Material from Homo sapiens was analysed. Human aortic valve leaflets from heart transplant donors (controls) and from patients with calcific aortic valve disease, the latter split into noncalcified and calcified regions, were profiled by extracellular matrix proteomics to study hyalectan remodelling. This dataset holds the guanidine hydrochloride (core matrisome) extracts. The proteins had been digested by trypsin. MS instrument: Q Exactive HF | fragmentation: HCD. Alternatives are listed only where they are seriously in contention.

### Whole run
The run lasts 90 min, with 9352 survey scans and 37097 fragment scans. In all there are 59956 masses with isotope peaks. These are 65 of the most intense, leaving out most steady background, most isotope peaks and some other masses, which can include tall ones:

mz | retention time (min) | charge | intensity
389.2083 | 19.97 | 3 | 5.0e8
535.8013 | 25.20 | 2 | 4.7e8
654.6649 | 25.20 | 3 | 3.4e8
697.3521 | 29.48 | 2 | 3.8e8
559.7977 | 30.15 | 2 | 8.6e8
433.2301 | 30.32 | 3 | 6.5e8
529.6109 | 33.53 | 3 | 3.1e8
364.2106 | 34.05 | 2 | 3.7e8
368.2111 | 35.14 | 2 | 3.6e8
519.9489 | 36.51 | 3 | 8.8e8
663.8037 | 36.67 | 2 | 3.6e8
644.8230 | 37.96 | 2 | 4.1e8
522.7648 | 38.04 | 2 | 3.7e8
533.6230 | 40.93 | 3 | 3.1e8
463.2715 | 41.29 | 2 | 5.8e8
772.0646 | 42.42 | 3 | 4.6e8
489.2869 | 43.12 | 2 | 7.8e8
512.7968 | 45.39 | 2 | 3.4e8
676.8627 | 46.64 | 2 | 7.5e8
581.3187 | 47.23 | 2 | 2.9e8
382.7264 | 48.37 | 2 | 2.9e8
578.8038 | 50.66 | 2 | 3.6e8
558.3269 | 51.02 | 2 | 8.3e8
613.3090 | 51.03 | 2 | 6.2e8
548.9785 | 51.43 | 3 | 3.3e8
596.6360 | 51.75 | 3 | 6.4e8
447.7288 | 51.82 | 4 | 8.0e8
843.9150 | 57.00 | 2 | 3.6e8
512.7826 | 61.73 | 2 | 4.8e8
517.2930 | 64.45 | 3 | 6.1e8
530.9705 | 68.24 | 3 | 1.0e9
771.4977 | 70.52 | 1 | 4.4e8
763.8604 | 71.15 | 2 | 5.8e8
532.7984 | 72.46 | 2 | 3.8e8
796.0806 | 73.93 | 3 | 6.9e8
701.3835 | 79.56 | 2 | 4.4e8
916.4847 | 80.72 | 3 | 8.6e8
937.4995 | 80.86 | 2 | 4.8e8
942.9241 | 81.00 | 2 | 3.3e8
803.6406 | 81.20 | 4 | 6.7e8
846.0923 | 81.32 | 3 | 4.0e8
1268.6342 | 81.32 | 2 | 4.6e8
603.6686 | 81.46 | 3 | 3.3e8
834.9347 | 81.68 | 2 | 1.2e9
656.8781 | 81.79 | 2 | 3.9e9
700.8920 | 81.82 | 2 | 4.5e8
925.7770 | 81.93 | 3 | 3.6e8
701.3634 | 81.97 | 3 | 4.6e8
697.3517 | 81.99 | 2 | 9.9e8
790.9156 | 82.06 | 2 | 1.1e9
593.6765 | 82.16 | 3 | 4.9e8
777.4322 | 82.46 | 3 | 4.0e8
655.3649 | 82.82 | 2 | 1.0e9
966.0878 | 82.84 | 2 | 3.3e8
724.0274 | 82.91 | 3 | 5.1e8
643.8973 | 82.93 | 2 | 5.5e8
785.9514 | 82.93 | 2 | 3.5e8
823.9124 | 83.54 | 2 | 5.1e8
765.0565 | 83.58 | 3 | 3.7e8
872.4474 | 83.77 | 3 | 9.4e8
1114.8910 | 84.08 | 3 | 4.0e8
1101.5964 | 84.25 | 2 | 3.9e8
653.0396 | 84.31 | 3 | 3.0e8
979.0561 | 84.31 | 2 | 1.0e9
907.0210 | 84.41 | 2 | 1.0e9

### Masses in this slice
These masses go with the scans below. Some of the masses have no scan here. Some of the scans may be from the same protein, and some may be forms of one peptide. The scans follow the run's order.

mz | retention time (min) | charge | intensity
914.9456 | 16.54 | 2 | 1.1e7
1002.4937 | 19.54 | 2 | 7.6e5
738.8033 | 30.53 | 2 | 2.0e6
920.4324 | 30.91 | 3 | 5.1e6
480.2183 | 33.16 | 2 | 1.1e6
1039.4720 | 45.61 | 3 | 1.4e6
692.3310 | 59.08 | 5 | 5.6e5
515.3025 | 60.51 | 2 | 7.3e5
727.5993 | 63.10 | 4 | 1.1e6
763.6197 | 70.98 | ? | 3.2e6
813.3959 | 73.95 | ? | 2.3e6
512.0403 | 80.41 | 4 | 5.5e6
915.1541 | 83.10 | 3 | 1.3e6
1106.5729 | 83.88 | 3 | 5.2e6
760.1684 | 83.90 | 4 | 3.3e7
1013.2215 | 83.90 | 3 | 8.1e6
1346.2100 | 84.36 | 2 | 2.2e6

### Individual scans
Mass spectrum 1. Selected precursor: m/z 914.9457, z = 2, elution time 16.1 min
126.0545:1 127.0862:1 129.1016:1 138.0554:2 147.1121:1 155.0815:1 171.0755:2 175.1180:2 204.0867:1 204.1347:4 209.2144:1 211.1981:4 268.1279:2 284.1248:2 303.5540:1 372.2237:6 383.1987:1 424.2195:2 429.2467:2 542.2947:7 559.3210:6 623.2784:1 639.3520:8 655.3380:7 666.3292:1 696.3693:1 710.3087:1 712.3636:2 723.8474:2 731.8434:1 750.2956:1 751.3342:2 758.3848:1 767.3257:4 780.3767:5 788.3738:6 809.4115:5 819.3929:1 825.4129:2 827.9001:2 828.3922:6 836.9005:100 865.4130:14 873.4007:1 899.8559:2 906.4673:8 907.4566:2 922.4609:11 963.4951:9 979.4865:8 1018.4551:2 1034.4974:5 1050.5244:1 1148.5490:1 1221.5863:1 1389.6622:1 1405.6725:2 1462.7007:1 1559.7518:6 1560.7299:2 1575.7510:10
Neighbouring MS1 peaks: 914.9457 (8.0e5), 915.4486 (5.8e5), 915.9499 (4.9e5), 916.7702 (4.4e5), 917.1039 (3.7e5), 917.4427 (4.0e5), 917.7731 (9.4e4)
Proposed peptide: VGPP(+15.99)GPSGNAGPP(+15.99)GP(+15.99)P(+15.99)GPAGK [40%]; alternatively VGPP(+15.99)GPSGNAGP(+15.99)P(+15.99)GPP(+15.99)GPAGK [25%]
Same sequence; the site is what is uncertain.
Source protein: Collagen alpha-1(I) chain (COL1A1, P02452), if the peptide is right
Ions assigned (first sequence): 836.9005 -> y19^2+, 865.4130 -> y20^2+, 922.4609 -> y10, 1575.7510 -> y18, 979.4865 -> y11, 655.3380 -> y7, 542.2947 -> y6, 788.3738 -> y18^2+, 828.3922 -> y19-NH3^2+, 372.2237 -> y4, 204.1347 -> y2, 827.9001 -> y19-H2O^2+, 429.2467 -> y5, 1405.6725 -> y16, 268.1279 -> internal GPP(+15.99), 424.2195 -> b5, 712.3636 -> y8, 284.1248 -> internal P(+15.99)GP(+15.99), 825.4129 -> y9, 171.0755 -> internal P(+15.99)G, 147.1121 -> y1, 1462.7007 -> y17, 1221.5863 -> y14, 731.8434 -> y17^2+, 1050.5244 -> y12, 155.0815 -> internal GP, 129.1016 -> a2, 127.0862 -> internal GP-CO

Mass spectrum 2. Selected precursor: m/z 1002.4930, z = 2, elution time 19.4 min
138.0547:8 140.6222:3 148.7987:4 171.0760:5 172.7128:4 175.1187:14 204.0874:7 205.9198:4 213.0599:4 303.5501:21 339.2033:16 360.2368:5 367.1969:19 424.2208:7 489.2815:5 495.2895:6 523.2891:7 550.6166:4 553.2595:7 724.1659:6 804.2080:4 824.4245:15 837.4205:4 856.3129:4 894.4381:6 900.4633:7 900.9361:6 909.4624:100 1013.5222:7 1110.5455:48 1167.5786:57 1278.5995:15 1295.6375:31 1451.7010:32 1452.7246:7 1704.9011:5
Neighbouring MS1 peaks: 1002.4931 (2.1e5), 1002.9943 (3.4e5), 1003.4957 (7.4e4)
Proposed peptide: GEP(+15.99)GPVGVQGPP(+15.99)GPAGEEGKR [70%]
Source protein: Collagen alpha-1(I) chain (COL1A1, P02452), if the peptide is right
Ions assigned: 909.4624 -> y19^2+, 1167.5786 -> y12, 1110.5455 -> y11, 1451.7010 -> y15, 1295.6375 -> y13, 367.1969 -> internal P(+15.99)GPV, 824.4245 -> y17^2+, 1278.5995 -> y13-NH3, 175.1187 -> y1, 424.2208 -> internal P(+15.99)GPVG, 900.4633 -> y9, 553.2595 -> b6, 523.2891 -> internal P(+15.99)GPVGV, 894.4381 -> b10, 900.9361 -> y19-NH3^2+, 171.0760 -> internal P(+15.99)G, 489.2815 -> y4, 360.2368 -> y3, 837.4205 -> b9

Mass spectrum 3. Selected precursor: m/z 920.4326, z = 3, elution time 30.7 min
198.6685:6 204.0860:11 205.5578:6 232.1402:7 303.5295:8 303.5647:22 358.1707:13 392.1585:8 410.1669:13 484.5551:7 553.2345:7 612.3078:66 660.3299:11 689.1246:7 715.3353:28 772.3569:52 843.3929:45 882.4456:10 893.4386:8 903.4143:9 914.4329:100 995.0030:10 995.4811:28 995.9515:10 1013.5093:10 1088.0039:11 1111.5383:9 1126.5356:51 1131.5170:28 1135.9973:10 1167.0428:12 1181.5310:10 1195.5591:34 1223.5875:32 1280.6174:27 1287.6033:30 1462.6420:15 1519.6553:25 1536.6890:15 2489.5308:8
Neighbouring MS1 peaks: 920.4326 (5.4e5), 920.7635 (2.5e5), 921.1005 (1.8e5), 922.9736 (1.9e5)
Proposed peptide: QGPSGASGERGPP(+15.99)GPMGPP(+15.99)GLAGPP(+15.99)GESGR [30%]
Source protein: Collagen alpha-1(I) chain (COL1A1, P02452), if the peptide is right
Ions assigned: 914.4329 -> prec-H2O^3+, 612.3078 -> y13^2+, 772.3569 -> y8, 1126.5356 -> y12, 843.3929 -> y9, 1195.5591 -> y26^2+, 1223.5875 -> y13, 1287.6033 -> y28^2+, 1131.5170 -> y24^2+, 995.4811 -> y11-H2O, 715.3353 -> y7, 1280.6174 -> y14, 1519.6553 -> b17-NH3, 1462.6420 -> b16-NH3, 1536.6890 -> b17, 358.1707 -> y7^2+, 410.1669 -> b5-NH3, 1167.0428 -> y25^2+, 1088.0039 -> y23^2+, 1013.5093 -> y11, 995.0030 -> y21^2+, 232.1402 -> y2

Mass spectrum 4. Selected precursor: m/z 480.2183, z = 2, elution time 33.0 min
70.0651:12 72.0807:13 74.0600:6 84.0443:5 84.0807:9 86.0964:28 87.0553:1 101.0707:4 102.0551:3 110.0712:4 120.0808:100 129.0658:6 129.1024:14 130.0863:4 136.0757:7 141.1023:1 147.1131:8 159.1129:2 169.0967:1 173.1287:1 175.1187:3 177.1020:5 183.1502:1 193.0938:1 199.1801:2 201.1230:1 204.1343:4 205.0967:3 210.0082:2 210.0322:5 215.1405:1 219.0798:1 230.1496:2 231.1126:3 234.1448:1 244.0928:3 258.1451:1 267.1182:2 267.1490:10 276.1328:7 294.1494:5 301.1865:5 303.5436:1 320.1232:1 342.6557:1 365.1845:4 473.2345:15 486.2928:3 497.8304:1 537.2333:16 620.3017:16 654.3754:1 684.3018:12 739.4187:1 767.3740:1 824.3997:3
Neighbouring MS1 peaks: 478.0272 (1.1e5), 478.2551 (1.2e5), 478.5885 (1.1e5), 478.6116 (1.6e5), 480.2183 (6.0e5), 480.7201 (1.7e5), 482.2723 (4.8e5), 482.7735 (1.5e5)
Proposed peptide: AGFFGDAM(+15.99)K [99%]
Source protein: Basement membrane-specific heparan sulfate proteoglycan core protein (HSPG2, P98160)
Ions assigned: 120.0808 -> immonium F, 537.2333 -> y5, 620.3017 -> y6-CH4SO, 473.2345 -> y5-CH4SO, 129.1024 -> y1-H2O, 684.3018 -> y6, 84.0807 -> immonium K-NH3, 147.1131 -> y1, 276.1328 -> b3, 129.0658 -> b2, 177.1020 -> internal GF-CO, 294.1494 -> y2, 301.1865 -> y3-CH4SO, 101.0707 -> a2, 365.1845 -> y3, 130.0863 -> y1-NH3, 205.0967 -> internal GF, 244.0928 -> internal GDA, 230.1496 -> y2-CH4SO, 320.1232 -> internal FGD, 342.6557 -> y6^2+, 767.3740 -> y7-CH4SO, 219.0798 -> internal AM(+15.99)

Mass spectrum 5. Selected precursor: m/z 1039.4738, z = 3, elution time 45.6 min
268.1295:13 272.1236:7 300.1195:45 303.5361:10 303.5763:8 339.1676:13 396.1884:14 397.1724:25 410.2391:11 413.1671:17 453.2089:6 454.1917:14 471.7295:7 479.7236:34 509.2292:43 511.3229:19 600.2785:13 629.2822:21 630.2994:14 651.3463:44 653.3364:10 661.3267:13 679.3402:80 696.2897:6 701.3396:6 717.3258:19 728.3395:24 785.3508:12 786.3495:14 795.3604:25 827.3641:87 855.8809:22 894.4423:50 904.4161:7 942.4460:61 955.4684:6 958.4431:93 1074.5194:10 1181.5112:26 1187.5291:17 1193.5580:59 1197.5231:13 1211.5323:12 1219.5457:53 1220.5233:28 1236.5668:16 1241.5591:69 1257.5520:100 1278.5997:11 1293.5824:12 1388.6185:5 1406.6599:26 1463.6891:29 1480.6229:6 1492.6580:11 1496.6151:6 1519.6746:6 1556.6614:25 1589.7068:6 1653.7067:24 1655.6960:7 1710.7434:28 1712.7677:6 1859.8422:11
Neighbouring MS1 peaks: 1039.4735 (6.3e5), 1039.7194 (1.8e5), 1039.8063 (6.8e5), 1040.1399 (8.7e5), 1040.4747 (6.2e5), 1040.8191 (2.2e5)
Proposed peptide: GLP(+15.99)GPP(+15.99)GAP(+15.99)GPQGFQGPP(+15.99)GEP(+15.99)GEP(+15.99)GASGPM(+15.99)GPR [35%]
Source protein: Collagen alpha-1(I) chain (COL1A1, P02452), if the peptide is right
Ions assigned: 1257.5520 -> y13, 958.4431 -> y10, 827.3641 -> y17^2+, 679.3402 -> b8, 1193.5580 -> y13-CH4SO, 1219.5457 -> y25^2+, 894.4423 -> y10-CH4SO, 300.1195 -> internal P(+15.99)GE, 651.3463 -> a8, 479.7236 -> y10^2+, 1463.6891 -> b16, 1710.7434 -> y18, 1406.6599 -> b15, 1556.6614 -> y16, 795.3604 -> y17-CH4SO^2+, 397.1724 -> internal PP(+15.99)GE, 1653.7067 -> y17, 855.8809 -> y18^2+, 629.2822 -> y13^2+, 717.3258 -> y7, 413.1671 -> internal P(+15.99)GEP(+15.99), 1187.5291 -> y25-CH4SO^2+, 396.1884 -> internal P(+15.99)GPQ, 630.2994 -> y6, 600.2785 -> internal P(+15.99)GPQGF, 661.3267 -> b8-H2O, 268.1295 -> internal P(+15.99)GP, 339.1676 -> internal PP(+15.99)GA, 1492.6580 -> y16-CH4SO, 1278.5997 -> b14, 1859.8422 -> b20, 653.3364 -> y7-CH4SO, 1074.5194 -> b12, 1589.7068 -> y17-CH4SO, 453.2089 -> internal P(+15.99)GPQG, 1388.6185 -> y29^2+

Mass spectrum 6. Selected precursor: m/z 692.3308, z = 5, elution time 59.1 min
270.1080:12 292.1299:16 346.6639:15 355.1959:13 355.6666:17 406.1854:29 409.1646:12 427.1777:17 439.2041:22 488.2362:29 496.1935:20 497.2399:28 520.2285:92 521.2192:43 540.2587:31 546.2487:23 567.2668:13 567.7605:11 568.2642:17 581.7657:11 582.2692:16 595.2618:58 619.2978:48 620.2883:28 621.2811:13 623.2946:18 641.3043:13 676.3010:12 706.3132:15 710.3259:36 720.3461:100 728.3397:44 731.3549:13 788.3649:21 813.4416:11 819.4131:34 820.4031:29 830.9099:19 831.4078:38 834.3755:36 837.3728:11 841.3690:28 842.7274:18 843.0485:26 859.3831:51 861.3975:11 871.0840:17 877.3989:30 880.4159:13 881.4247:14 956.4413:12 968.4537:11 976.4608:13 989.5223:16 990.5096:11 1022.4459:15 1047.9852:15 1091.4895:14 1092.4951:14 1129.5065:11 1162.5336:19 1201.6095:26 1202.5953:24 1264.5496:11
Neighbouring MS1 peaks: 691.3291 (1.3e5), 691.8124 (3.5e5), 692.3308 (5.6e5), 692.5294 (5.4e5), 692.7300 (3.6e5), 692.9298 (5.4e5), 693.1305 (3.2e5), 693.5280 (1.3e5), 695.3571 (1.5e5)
Proposed peptide: HGMTLTSMYQNSNIQIHHYPN(+0.98)GIVTVNC(+57.02)AR [85%]; alternatively HGMTLTSMYQNSN(+0.98)IQIHHYPNGIVTVNC(+57.02)AR [5%]
Same sequence; the site is what is uncertain.
Source protein: Transforming growth factor-beta-induced protein ig-h3 (TGFBI, Q15582)
Ions assigned (first sequence): 720.3461 -> y6, 520.2285 -> y4, 859.3831 -> b8, 619.2978 -> y5, 728.3397 -> b7, 710.3259 -> b7-H2O, 819.4131 -> y7, 540.2587 -> b5, 406.1854 -> y3, 841.3690 -> b8-H2O, 1201.6095 -> y11, 842.7274 -> b22^3+, 623.2946 -> b6-H2O, 427.1777 -> b4, 355.6666 -> b7-H2O^2+, 292.1299 -> internal YQ, 989.5223 -> y9, 1022.4459 -> b9, 641.3043 -> b6, 880.4159 -> b23^3+, 676.3010 -> b12^2+, 409.1646 -> b4-H2O, 270.1080 -> internal PN(+0.98)G, 1264.5496 -> b11

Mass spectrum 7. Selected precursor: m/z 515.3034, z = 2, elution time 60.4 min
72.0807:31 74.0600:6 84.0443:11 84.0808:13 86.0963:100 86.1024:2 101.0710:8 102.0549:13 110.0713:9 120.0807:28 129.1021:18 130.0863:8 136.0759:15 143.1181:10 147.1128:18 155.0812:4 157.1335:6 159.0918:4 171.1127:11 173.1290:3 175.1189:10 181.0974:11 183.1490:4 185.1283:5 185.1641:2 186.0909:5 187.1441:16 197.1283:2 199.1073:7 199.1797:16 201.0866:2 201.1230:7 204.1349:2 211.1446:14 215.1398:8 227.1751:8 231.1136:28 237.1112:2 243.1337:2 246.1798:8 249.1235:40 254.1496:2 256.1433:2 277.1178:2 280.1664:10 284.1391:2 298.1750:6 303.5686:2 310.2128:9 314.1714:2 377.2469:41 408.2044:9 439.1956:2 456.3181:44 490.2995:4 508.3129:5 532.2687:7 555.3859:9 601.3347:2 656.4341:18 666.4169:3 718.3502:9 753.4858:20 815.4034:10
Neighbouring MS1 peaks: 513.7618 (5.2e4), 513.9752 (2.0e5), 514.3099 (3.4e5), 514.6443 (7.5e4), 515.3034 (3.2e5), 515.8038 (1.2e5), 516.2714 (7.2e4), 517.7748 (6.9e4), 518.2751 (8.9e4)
Proposed peptide: EFPTVPLVK [99%]
Source protein: UTP--glucose-1-phosphate uridylyltransferase (UGP2, Q16851)
Ions assigned: 86.0963 -> immonium L/I, 456.3181 -> y4, 377.2469 -> y7^2+, 249.1235 -> a2, 72.0807 -> immonium V, 120.0807 -> immonium F, 753.4858 -> y7, 656.4341 -> y6, 129.1021 -> y1-H2O, 147.1128 -> y1, 211.1446 -> internal PL, 102.0549 -> a1, 84.0808 -> immonium K-NH3, 181.0974 -> internal PT-H2O, 171.1127 -> internal PT-CO, 84.0443 -> immonium E-H2O, 280.1664 -> internal PTV-H2O, 555.3859 -> y5, 310.2128 -> internal VPL, 246.1798 -> y2, 130.0863 -> y1-NH3, 199.1073 -> internal PT, 201.1230 -> internal TV, 74.0600 -> immonium T, 298.1750 -> internal PTV, 508.3129 -> internal PTVPL, 183.1490 -> internal PL-CO, 173.1290 -> internal TV-CO, 197.1283 -> internal VP, 277.1178 -> b2

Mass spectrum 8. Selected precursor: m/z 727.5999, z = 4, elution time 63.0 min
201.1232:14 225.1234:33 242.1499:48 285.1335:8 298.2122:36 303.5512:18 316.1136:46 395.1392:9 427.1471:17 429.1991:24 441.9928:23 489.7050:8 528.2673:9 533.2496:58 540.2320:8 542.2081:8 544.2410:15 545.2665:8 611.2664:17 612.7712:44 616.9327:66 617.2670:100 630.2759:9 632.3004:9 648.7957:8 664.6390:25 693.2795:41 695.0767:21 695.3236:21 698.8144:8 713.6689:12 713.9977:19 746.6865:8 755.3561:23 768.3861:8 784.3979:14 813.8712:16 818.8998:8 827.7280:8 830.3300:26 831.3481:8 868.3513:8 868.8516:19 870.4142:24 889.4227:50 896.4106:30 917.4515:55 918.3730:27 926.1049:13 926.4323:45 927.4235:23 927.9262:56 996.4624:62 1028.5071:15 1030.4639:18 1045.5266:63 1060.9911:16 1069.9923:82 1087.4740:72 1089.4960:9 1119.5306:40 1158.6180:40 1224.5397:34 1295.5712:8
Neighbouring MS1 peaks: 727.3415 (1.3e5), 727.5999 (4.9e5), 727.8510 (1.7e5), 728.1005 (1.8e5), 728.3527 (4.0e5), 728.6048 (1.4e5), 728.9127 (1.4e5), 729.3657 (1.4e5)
Proposed peptide: IQGEEIVFHDLNLTAHGISHC(+57.02)PTC(+57.02)R as its M+3 isotope [45%]; alternatively IQGEEIVFHDLN(+0.98)LTAHGISHC(+57.02)PTC(+57.02)R as its M+2 isotope [35%]; alternatively IQ(+0.98)GEEIVFHDLNLTAHGISHC(+57.02)PTC(+57.02)R as its M+2 isotope [10%]
Deamidation and a 13C precursor both add about 1 Da.
Source protein: Basement membrane-specific heparan sulfate proteoglycan core protein (HSPG2, P98160)
Ions assigned (first sequence): 1087.4740 -> y9, 533.2496 -> y4, 242.1499 -> b2, 316.1136 -> internal GEE, 926.4323 -> y16^2+, 612.7712 -> y10^2+, 693.2795 -> y5, 1224.5397 -> y10, 225.1234 -> b2-NH3, 429.1991 -> internal GEEI, 755.3561 -> y13^2+, 1030.4639 -> y8, 544.2410 -> y9^2+, 540.2320 -> b5-NH3, 698.8144 -> y12^2+, 1295.5712 -> y11

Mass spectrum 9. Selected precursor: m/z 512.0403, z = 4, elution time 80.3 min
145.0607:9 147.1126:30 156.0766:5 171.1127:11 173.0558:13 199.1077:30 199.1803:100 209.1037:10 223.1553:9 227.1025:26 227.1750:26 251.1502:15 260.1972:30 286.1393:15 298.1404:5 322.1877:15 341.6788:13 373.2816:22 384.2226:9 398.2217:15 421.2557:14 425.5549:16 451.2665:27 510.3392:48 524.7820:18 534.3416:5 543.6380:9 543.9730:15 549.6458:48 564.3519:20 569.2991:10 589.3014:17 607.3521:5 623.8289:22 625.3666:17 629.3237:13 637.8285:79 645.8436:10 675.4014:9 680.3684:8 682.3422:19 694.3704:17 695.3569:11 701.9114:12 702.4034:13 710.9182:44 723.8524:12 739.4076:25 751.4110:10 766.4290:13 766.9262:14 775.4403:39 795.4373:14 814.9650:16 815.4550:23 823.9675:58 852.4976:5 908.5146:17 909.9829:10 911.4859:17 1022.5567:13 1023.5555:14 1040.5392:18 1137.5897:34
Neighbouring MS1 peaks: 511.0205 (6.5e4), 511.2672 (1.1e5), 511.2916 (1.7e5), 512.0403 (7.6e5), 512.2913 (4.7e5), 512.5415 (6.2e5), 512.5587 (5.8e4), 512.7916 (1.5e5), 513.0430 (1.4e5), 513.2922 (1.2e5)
Proposed peptide: ILGDPEALRDLLNN(+0.98)HILK [95%]
Source protein: Transforming growth factor-beta-induced protein ig-h3 (TGFBI, Q15582)
Ions assigned: 199.1803 -> a2, 823.9675 -> y14^2+, 549.6458 -> y14^3+, 510.3392 -> y4, 710.9182 -> y12^2+, 775.4403 -> y13^2+, 199.1077 -> internal PE-CO, 147.1126 -> y1, 260.1972 -> y2, 227.1025 -> internal PE, 227.1750 -> b2, 739.4076 -> y6, 815.4550 -> y14-NH3^2+, 373.2816 -> y3, 625.3666 -> y5, 814.9650 -> y14-H2O^2+, 251.1502 -> internal HI, 286.1393 -> internal LGD, 766.9262 -> y13-NH3^2+, 702.4034 -> y12-NH3^2+, 766.4290 -> y13-H2O^2+, 173.0558 -> internal GD, 701.9114 -> y12-H2O^2+, 171.1127 -> internal LG, 909.9829 -> y16^2+, 675.4014 -> y11^2+, 223.1553 -> internal HI-CO, 145.0607 -> internal GD-CO, 298.1404 -> internal PEA, 852.4976 -> y7

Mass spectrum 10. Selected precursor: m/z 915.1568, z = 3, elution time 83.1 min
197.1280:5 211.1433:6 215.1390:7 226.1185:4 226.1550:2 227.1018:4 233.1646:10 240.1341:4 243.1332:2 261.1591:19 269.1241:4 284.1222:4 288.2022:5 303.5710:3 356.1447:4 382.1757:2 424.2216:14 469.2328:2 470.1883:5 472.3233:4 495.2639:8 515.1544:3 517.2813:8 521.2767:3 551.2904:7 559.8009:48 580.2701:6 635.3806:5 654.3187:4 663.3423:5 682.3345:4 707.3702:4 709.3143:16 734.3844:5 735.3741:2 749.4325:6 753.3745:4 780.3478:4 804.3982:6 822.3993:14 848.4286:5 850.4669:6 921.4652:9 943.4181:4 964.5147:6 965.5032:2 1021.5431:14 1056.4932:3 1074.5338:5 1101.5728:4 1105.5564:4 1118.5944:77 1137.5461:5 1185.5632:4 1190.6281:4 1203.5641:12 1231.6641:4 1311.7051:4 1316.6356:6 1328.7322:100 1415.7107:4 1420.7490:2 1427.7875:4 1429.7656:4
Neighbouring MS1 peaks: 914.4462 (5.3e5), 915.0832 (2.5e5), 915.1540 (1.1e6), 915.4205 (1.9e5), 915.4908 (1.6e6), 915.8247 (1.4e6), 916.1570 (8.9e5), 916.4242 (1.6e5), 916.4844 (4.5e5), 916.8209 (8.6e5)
Proposed peptide: LFYAPAAGGPEELVPIPGNTNYAILR [99%]
Source protein: Collagen alpha-1(XII) chain (COL12A1, Q99715)
Ions assigned: 1328.7322 -> y12, 1118.5944 -> y10, 559.8009 -> y10^2+, 261.1591 -> b2, 1021.5431 -> y9, 424.2216 -> b3, 1203.5641 -> b12, 233.1646 -> a2, 495.2639 -> b4, 551.2904 -> y10-NH3^2+, 215.1390 -> internal EL-CO, 1316.6356 -> b13, 749.4325 -> y6, 211.1433 -> internal PI, 964.5147 -> y8, 850.4669 -> y7, 848.4286 -> b9, 734.3844 -> b7, 663.3423 -> b6, 1074.5338 -> b11, 197.1280 -> internal VP, 635.3806 -> y5, 288.2022 -> y2, 356.1447 -> internal PEE, 1311.7051 -> y12-NH3, 269.1241 -> internal PGN, 240.1341 -> internal APA, 1427.7875 -> y13, 1101.5728 -> y10-NH3, 472.3233 -> y4, 227.1018 -> internal PE, 1415.7107 -> b14, 284.1222 -> internal GPE, 1231.6641 -> y11, 1185.5632 -> b12-H2O, 382.1757 -> internal FYA, 243.1332 -> internal EL

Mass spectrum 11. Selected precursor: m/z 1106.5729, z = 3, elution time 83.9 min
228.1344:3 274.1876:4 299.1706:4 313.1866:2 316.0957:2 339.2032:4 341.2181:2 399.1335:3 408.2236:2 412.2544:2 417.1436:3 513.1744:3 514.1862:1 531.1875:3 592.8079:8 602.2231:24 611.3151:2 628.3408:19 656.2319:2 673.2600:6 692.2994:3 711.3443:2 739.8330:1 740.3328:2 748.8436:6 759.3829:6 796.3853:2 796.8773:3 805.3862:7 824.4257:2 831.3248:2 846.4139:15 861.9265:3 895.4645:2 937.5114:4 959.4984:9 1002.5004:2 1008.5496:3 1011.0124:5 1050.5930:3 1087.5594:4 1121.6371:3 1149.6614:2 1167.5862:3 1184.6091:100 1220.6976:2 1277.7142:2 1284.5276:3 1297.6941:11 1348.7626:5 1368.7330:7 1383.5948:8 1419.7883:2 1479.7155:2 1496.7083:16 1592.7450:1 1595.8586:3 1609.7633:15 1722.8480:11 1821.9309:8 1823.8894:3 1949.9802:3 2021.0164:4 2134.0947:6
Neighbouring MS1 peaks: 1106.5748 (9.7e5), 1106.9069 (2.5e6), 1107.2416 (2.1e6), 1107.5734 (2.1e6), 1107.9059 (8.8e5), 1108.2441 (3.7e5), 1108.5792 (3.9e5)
Proposed peptide: C(+39.99)TATNAAGTTQSHVLLLVQALPQISMPQEVR [70%]
Source protein: Basement membrane-specific heparan sulfate proteoglycan core protein (HSPG2, P98160), if the peptide is right
Ions assigned: 1184.6091 -> y10, 602.2231 -> b6, 628.3408 -> y5, 1609.7633 -> b16, 846.4139 -> y7, 1722.8480 -> b17, 1297.6941 -> y11, 959.4984 -> y8, 592.8079 -> y10^2+, 1383.5948 -> b14, 1821.9309 -> b18, 1368.7330 -> y12, 805.3862 -> b16^2+, 748.8436 -> b15^2+, 2134.0947 -> b21, 759.3829 -> y6, 673.2600 -> b7, 1011.0124 -> b20^2+, 2021.0164 -> b20, 339.2032 -> internal LPQ, 274.1876 -> y2, 299.1706 -> internal VQA, 1087.5594 -> y9, 531.1875 -> b5, 228.1344 -> internal VQ, 1284.5276 -> b13, 399.1335 -> b4-H2O, 861.9265 -> b17^2+, 513.1744 -> b5-H2O, 417.1436 -> b4, 1167.5862 -> y10-NH3, 1595.8586 -> y14, 692.2994 -> b14^2+, 1949.9802 -> b19, 796.8773 -> b16-NH3^2+, 796.3853 -> b16-H2O^2+, 313.1866 -> internal QAL, 611.3151 -> y5-NH3, 341.2181 -> internal LVQ, 412.2544 -> internal LVQA, 656.2319 -> b7-NH3, 1002.5004 -> b20-NH3^2+, 831.3248 -> b9, 740.3328 -> b15-NH3^2+, 316.0957 -> b3, 739.8330 -> b15-H2O^2+, 1592.7450 -> b16-NH3

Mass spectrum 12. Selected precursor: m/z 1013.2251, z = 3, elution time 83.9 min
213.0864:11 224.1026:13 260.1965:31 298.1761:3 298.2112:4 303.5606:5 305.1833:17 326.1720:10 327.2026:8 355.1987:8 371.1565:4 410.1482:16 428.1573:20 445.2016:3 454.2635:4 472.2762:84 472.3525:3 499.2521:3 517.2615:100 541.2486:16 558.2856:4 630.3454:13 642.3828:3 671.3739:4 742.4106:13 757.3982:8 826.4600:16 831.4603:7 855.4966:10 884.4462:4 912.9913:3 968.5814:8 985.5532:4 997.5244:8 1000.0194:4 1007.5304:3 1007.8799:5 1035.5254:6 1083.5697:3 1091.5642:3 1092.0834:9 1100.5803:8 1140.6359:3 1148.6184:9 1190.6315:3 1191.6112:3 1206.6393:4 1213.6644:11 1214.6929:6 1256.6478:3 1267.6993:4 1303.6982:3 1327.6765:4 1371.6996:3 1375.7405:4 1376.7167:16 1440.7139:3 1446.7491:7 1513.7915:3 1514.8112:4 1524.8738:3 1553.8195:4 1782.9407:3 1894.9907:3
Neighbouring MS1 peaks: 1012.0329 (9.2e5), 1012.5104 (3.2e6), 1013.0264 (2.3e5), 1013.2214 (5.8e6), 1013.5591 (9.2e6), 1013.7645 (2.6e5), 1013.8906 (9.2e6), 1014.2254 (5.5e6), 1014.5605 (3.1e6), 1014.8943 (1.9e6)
Proposed peptide: AIISNKDILATN(+0.98)GVIHYIDELLIPDSAK [95%]
Source protein: Transforming growth factor-beta-induced protein ig-h3 (TGFBI, Q15582)
Ions assigned: 517.2615 -> y5, 305.1833 -> y3, 1376.7167 -> y12, 630.3454 -> y6, 742.4106 -> b7, 1213.6644 -> y11, 213.0864 -> internal PD, 326.1720 -> internal IPD, 855.4966 -> b8, 1092.0834 -> y20^2+, 1148.6184 -> y21^2+, 1100.5803 -> y10, 757.3982 -> y13^2+, 968.5814 -> b9, 831.4603 -> b16^2+, 1035.5254 -> y19^2+, 985.5532 -> y9, 1000.0194 -> y18^2+, 371.1565 -> internal PDSA, 298.2112 -> b3, 1091.5642 -> b20^2+, 1513.7915 -> y13, 1524.8738 -> b15, 1083.5697 -> y10-NH3, 445.2016 -> internal SNKD, 1782.9407 -> y16, 912.9913 -> b17^2+, 1007.5304 -> prec-NH3^3+, 499.2521 -> y5-H2O

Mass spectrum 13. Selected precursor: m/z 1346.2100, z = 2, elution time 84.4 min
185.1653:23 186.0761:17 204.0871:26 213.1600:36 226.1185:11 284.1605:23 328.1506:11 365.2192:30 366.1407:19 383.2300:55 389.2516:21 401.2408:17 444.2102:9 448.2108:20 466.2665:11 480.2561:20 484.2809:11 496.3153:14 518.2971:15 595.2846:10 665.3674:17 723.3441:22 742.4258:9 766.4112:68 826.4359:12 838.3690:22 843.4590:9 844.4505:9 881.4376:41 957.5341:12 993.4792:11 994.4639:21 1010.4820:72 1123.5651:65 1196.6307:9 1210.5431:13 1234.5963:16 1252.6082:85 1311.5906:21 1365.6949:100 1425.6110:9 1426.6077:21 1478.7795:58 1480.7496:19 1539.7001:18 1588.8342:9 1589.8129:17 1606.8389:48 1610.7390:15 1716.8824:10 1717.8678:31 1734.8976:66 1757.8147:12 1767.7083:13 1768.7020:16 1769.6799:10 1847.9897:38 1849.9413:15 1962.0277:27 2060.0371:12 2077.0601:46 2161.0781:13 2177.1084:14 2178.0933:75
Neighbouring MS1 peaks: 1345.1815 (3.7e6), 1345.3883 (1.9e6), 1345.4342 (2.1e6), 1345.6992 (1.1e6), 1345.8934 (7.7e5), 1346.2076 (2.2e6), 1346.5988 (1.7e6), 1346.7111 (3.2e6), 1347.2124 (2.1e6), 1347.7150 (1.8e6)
Proposed peptide: VISTITN(+0.98)NIQQIIEIEDTFETLR [85%]; alternatively VISTITNN(+0.98)IQQIIEIEDTFETLR [15%]
Same sequence; the site is what is uncertain.
Source protein: Transforming growth factor-beta-induced protein ig-h3 (TGFBI, Q15582)
Ions assigned (first sequence): 1365.6949 -> y11, 1252.6082 -> y10, 2178.0933 -> y18, 1010.4820 -> y8, 766.4112 -> y6, 1734.8976 -> y14, 1123.5651 -> y9, 1478.7795 -> y12, 383.2300 -> b4-H2O, 1606.8389 -> y13, 2077.0601 -> y17, 881.4376 -> y7, 1847.9897 -> y15, 213.1600 -> b2, 1717.8678 -> y14-NH3, 1962.0277 -> y16, 185.1653 -> a2, 389.2516 -> y3, 401.2408 -> b4, 665.3674 -> y5, 1589.8129 -> y13-NH3, 1234.5963 -> y10-H2O, 518.2971 -> y4, 496.3153 -> b5-H2O, 2161.0781 -> y18-NH3, 826.4359 -> b8-H2O, 2060.0371 -> y17-NH3, 957.5341 -> b9, 484.2809 -> internal QIIE, 1716.8824 -> y14-H2O, 844.4505 -> b8, 1196.6307 -> y20^2+, 1588.8342 -> y13-H2O, 444.2102 -> internal ITN(+0.98)N

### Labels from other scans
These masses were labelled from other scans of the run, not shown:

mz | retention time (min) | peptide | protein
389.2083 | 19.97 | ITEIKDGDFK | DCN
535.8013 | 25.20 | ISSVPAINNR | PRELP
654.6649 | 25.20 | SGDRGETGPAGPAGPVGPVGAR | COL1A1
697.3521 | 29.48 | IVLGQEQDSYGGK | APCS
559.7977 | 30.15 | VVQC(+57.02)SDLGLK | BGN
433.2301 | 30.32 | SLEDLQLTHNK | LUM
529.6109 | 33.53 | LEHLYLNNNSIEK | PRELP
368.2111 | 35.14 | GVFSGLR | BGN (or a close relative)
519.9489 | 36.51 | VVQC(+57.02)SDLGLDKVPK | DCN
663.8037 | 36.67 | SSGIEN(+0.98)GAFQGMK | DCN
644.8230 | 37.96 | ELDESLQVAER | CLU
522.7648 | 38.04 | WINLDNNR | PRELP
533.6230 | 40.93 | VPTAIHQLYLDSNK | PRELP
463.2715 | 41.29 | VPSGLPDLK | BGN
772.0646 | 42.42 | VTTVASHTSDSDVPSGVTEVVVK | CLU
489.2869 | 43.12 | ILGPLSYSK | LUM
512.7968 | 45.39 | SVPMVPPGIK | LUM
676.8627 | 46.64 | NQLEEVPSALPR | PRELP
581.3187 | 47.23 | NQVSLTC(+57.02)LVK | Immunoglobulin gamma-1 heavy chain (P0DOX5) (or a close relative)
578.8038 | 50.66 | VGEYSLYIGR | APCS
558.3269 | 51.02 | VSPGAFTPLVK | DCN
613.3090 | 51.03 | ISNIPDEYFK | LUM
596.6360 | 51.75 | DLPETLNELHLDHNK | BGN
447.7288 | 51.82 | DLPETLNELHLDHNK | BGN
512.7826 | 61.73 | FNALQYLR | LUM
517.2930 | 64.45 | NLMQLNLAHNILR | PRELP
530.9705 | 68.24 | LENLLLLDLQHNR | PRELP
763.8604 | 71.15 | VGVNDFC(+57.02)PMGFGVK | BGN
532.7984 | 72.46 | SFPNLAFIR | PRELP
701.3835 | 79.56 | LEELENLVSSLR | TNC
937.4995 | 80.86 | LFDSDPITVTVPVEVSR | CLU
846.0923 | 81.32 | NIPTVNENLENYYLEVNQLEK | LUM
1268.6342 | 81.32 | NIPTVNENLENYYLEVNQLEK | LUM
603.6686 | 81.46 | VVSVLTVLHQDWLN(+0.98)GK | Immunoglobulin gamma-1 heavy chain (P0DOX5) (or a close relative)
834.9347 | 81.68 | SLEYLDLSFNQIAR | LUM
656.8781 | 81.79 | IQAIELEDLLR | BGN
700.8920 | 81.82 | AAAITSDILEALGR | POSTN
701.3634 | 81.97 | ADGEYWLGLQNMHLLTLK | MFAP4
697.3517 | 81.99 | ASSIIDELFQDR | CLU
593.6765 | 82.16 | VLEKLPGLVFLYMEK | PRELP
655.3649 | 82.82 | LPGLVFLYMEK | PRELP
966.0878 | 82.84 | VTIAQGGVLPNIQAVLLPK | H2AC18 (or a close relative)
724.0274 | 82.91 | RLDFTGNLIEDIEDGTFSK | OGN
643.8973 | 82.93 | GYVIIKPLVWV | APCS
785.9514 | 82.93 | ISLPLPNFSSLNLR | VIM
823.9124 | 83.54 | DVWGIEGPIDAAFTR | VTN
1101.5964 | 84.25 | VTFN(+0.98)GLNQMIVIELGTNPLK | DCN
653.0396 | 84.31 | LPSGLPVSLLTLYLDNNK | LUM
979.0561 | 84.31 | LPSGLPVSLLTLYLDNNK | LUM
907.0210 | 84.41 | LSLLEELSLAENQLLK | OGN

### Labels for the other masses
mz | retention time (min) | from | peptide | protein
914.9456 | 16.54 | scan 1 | VGPP(+15.99)GPSGNAGPP(+15.99)GP(+15.99)P(+15.99)GPAGK (only a guess) | COL1A1, if the peptide is right
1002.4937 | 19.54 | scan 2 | GEP(+15.99)GPVGVQGPP(+15.99)GPAGEEGKR (uncertain) | COL1A1, if the peptide is right
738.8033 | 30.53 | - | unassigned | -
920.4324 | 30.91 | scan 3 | QGPSGASGERGPP(+15.99)GPMGPP(+15.99)GLAGPP(+15.99)GESGR (only a guess) | COL1A1, if the peptide is right
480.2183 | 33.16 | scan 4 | AGFFGDAM(+15.99)K | HSPG2
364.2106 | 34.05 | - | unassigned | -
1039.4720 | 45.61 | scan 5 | GLP(+15.99)GPP(+15.99)GAP(+15.99)GPQGFQGPP(+15.99)GEP(+15.99)GEP(+15.99)GASGPM(+15.99)GPR (only a guess) | COL1A1, if the peptide is right
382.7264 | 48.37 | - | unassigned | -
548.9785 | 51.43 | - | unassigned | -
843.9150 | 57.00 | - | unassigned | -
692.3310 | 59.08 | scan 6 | HGMTLTSMYQNSNIQIHHYPN(+0.98)GIVTVNC(+57.02)AR (site uncertain) | TGFBI
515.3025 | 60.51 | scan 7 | EFPTVPLVK | UGP2
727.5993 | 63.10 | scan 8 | IQGEEIVFHDLNLTAHGISHC(+57.02)PTC(+57.02)R as its M+3 isotope (uncertain) | HSPG2
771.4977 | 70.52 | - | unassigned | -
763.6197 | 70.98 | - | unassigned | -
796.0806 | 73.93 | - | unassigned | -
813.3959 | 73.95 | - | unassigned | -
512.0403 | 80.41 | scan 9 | ILGDPEALRDLLNN(+0.98)HILK | TGFBI
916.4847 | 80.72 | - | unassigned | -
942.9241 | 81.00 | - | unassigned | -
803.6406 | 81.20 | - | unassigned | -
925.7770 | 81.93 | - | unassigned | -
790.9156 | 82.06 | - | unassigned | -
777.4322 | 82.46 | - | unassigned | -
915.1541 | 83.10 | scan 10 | LFYAPAAGGPEELVPIPGNTNYAILR | COL12A1
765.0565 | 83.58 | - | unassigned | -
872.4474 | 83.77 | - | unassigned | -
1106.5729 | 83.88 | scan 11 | C(+39.99)TATNAAGTTQSHVLLLVQALPQISMPQEVR (uncertain) | HSPG2, if the peptide is right
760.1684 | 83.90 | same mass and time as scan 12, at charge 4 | AIISNKDILATN(+0.98)GVIHYIDELLIPDSAK | TGFBI
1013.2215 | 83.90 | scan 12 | AIISNKDILATN(+0.98)GVIHYIDELLIPDSAK | TGFBI
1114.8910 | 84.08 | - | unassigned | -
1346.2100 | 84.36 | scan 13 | VISTITN(+0.98)NIQQIIEIEDTFETLR (site uncertain) | TGFBI

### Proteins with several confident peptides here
- Scans 4 and 8: 2 peptides of Basement membrane-specific heparan sulfate proteoglycan core protein (HSPG2, P98160). These scans cover residues 797-805 and 3825-3849 of its 4391 residues. Scan 11 may belong here too.
- Scans 6, 9, 12 and 13: 4 peptides of Transforming growth factor-beta-induced protein ig-h3 (TGFBI, Q15582). These scans cover residues 187-216, 235-257, 296-313 and 350-377 of its 683 residues.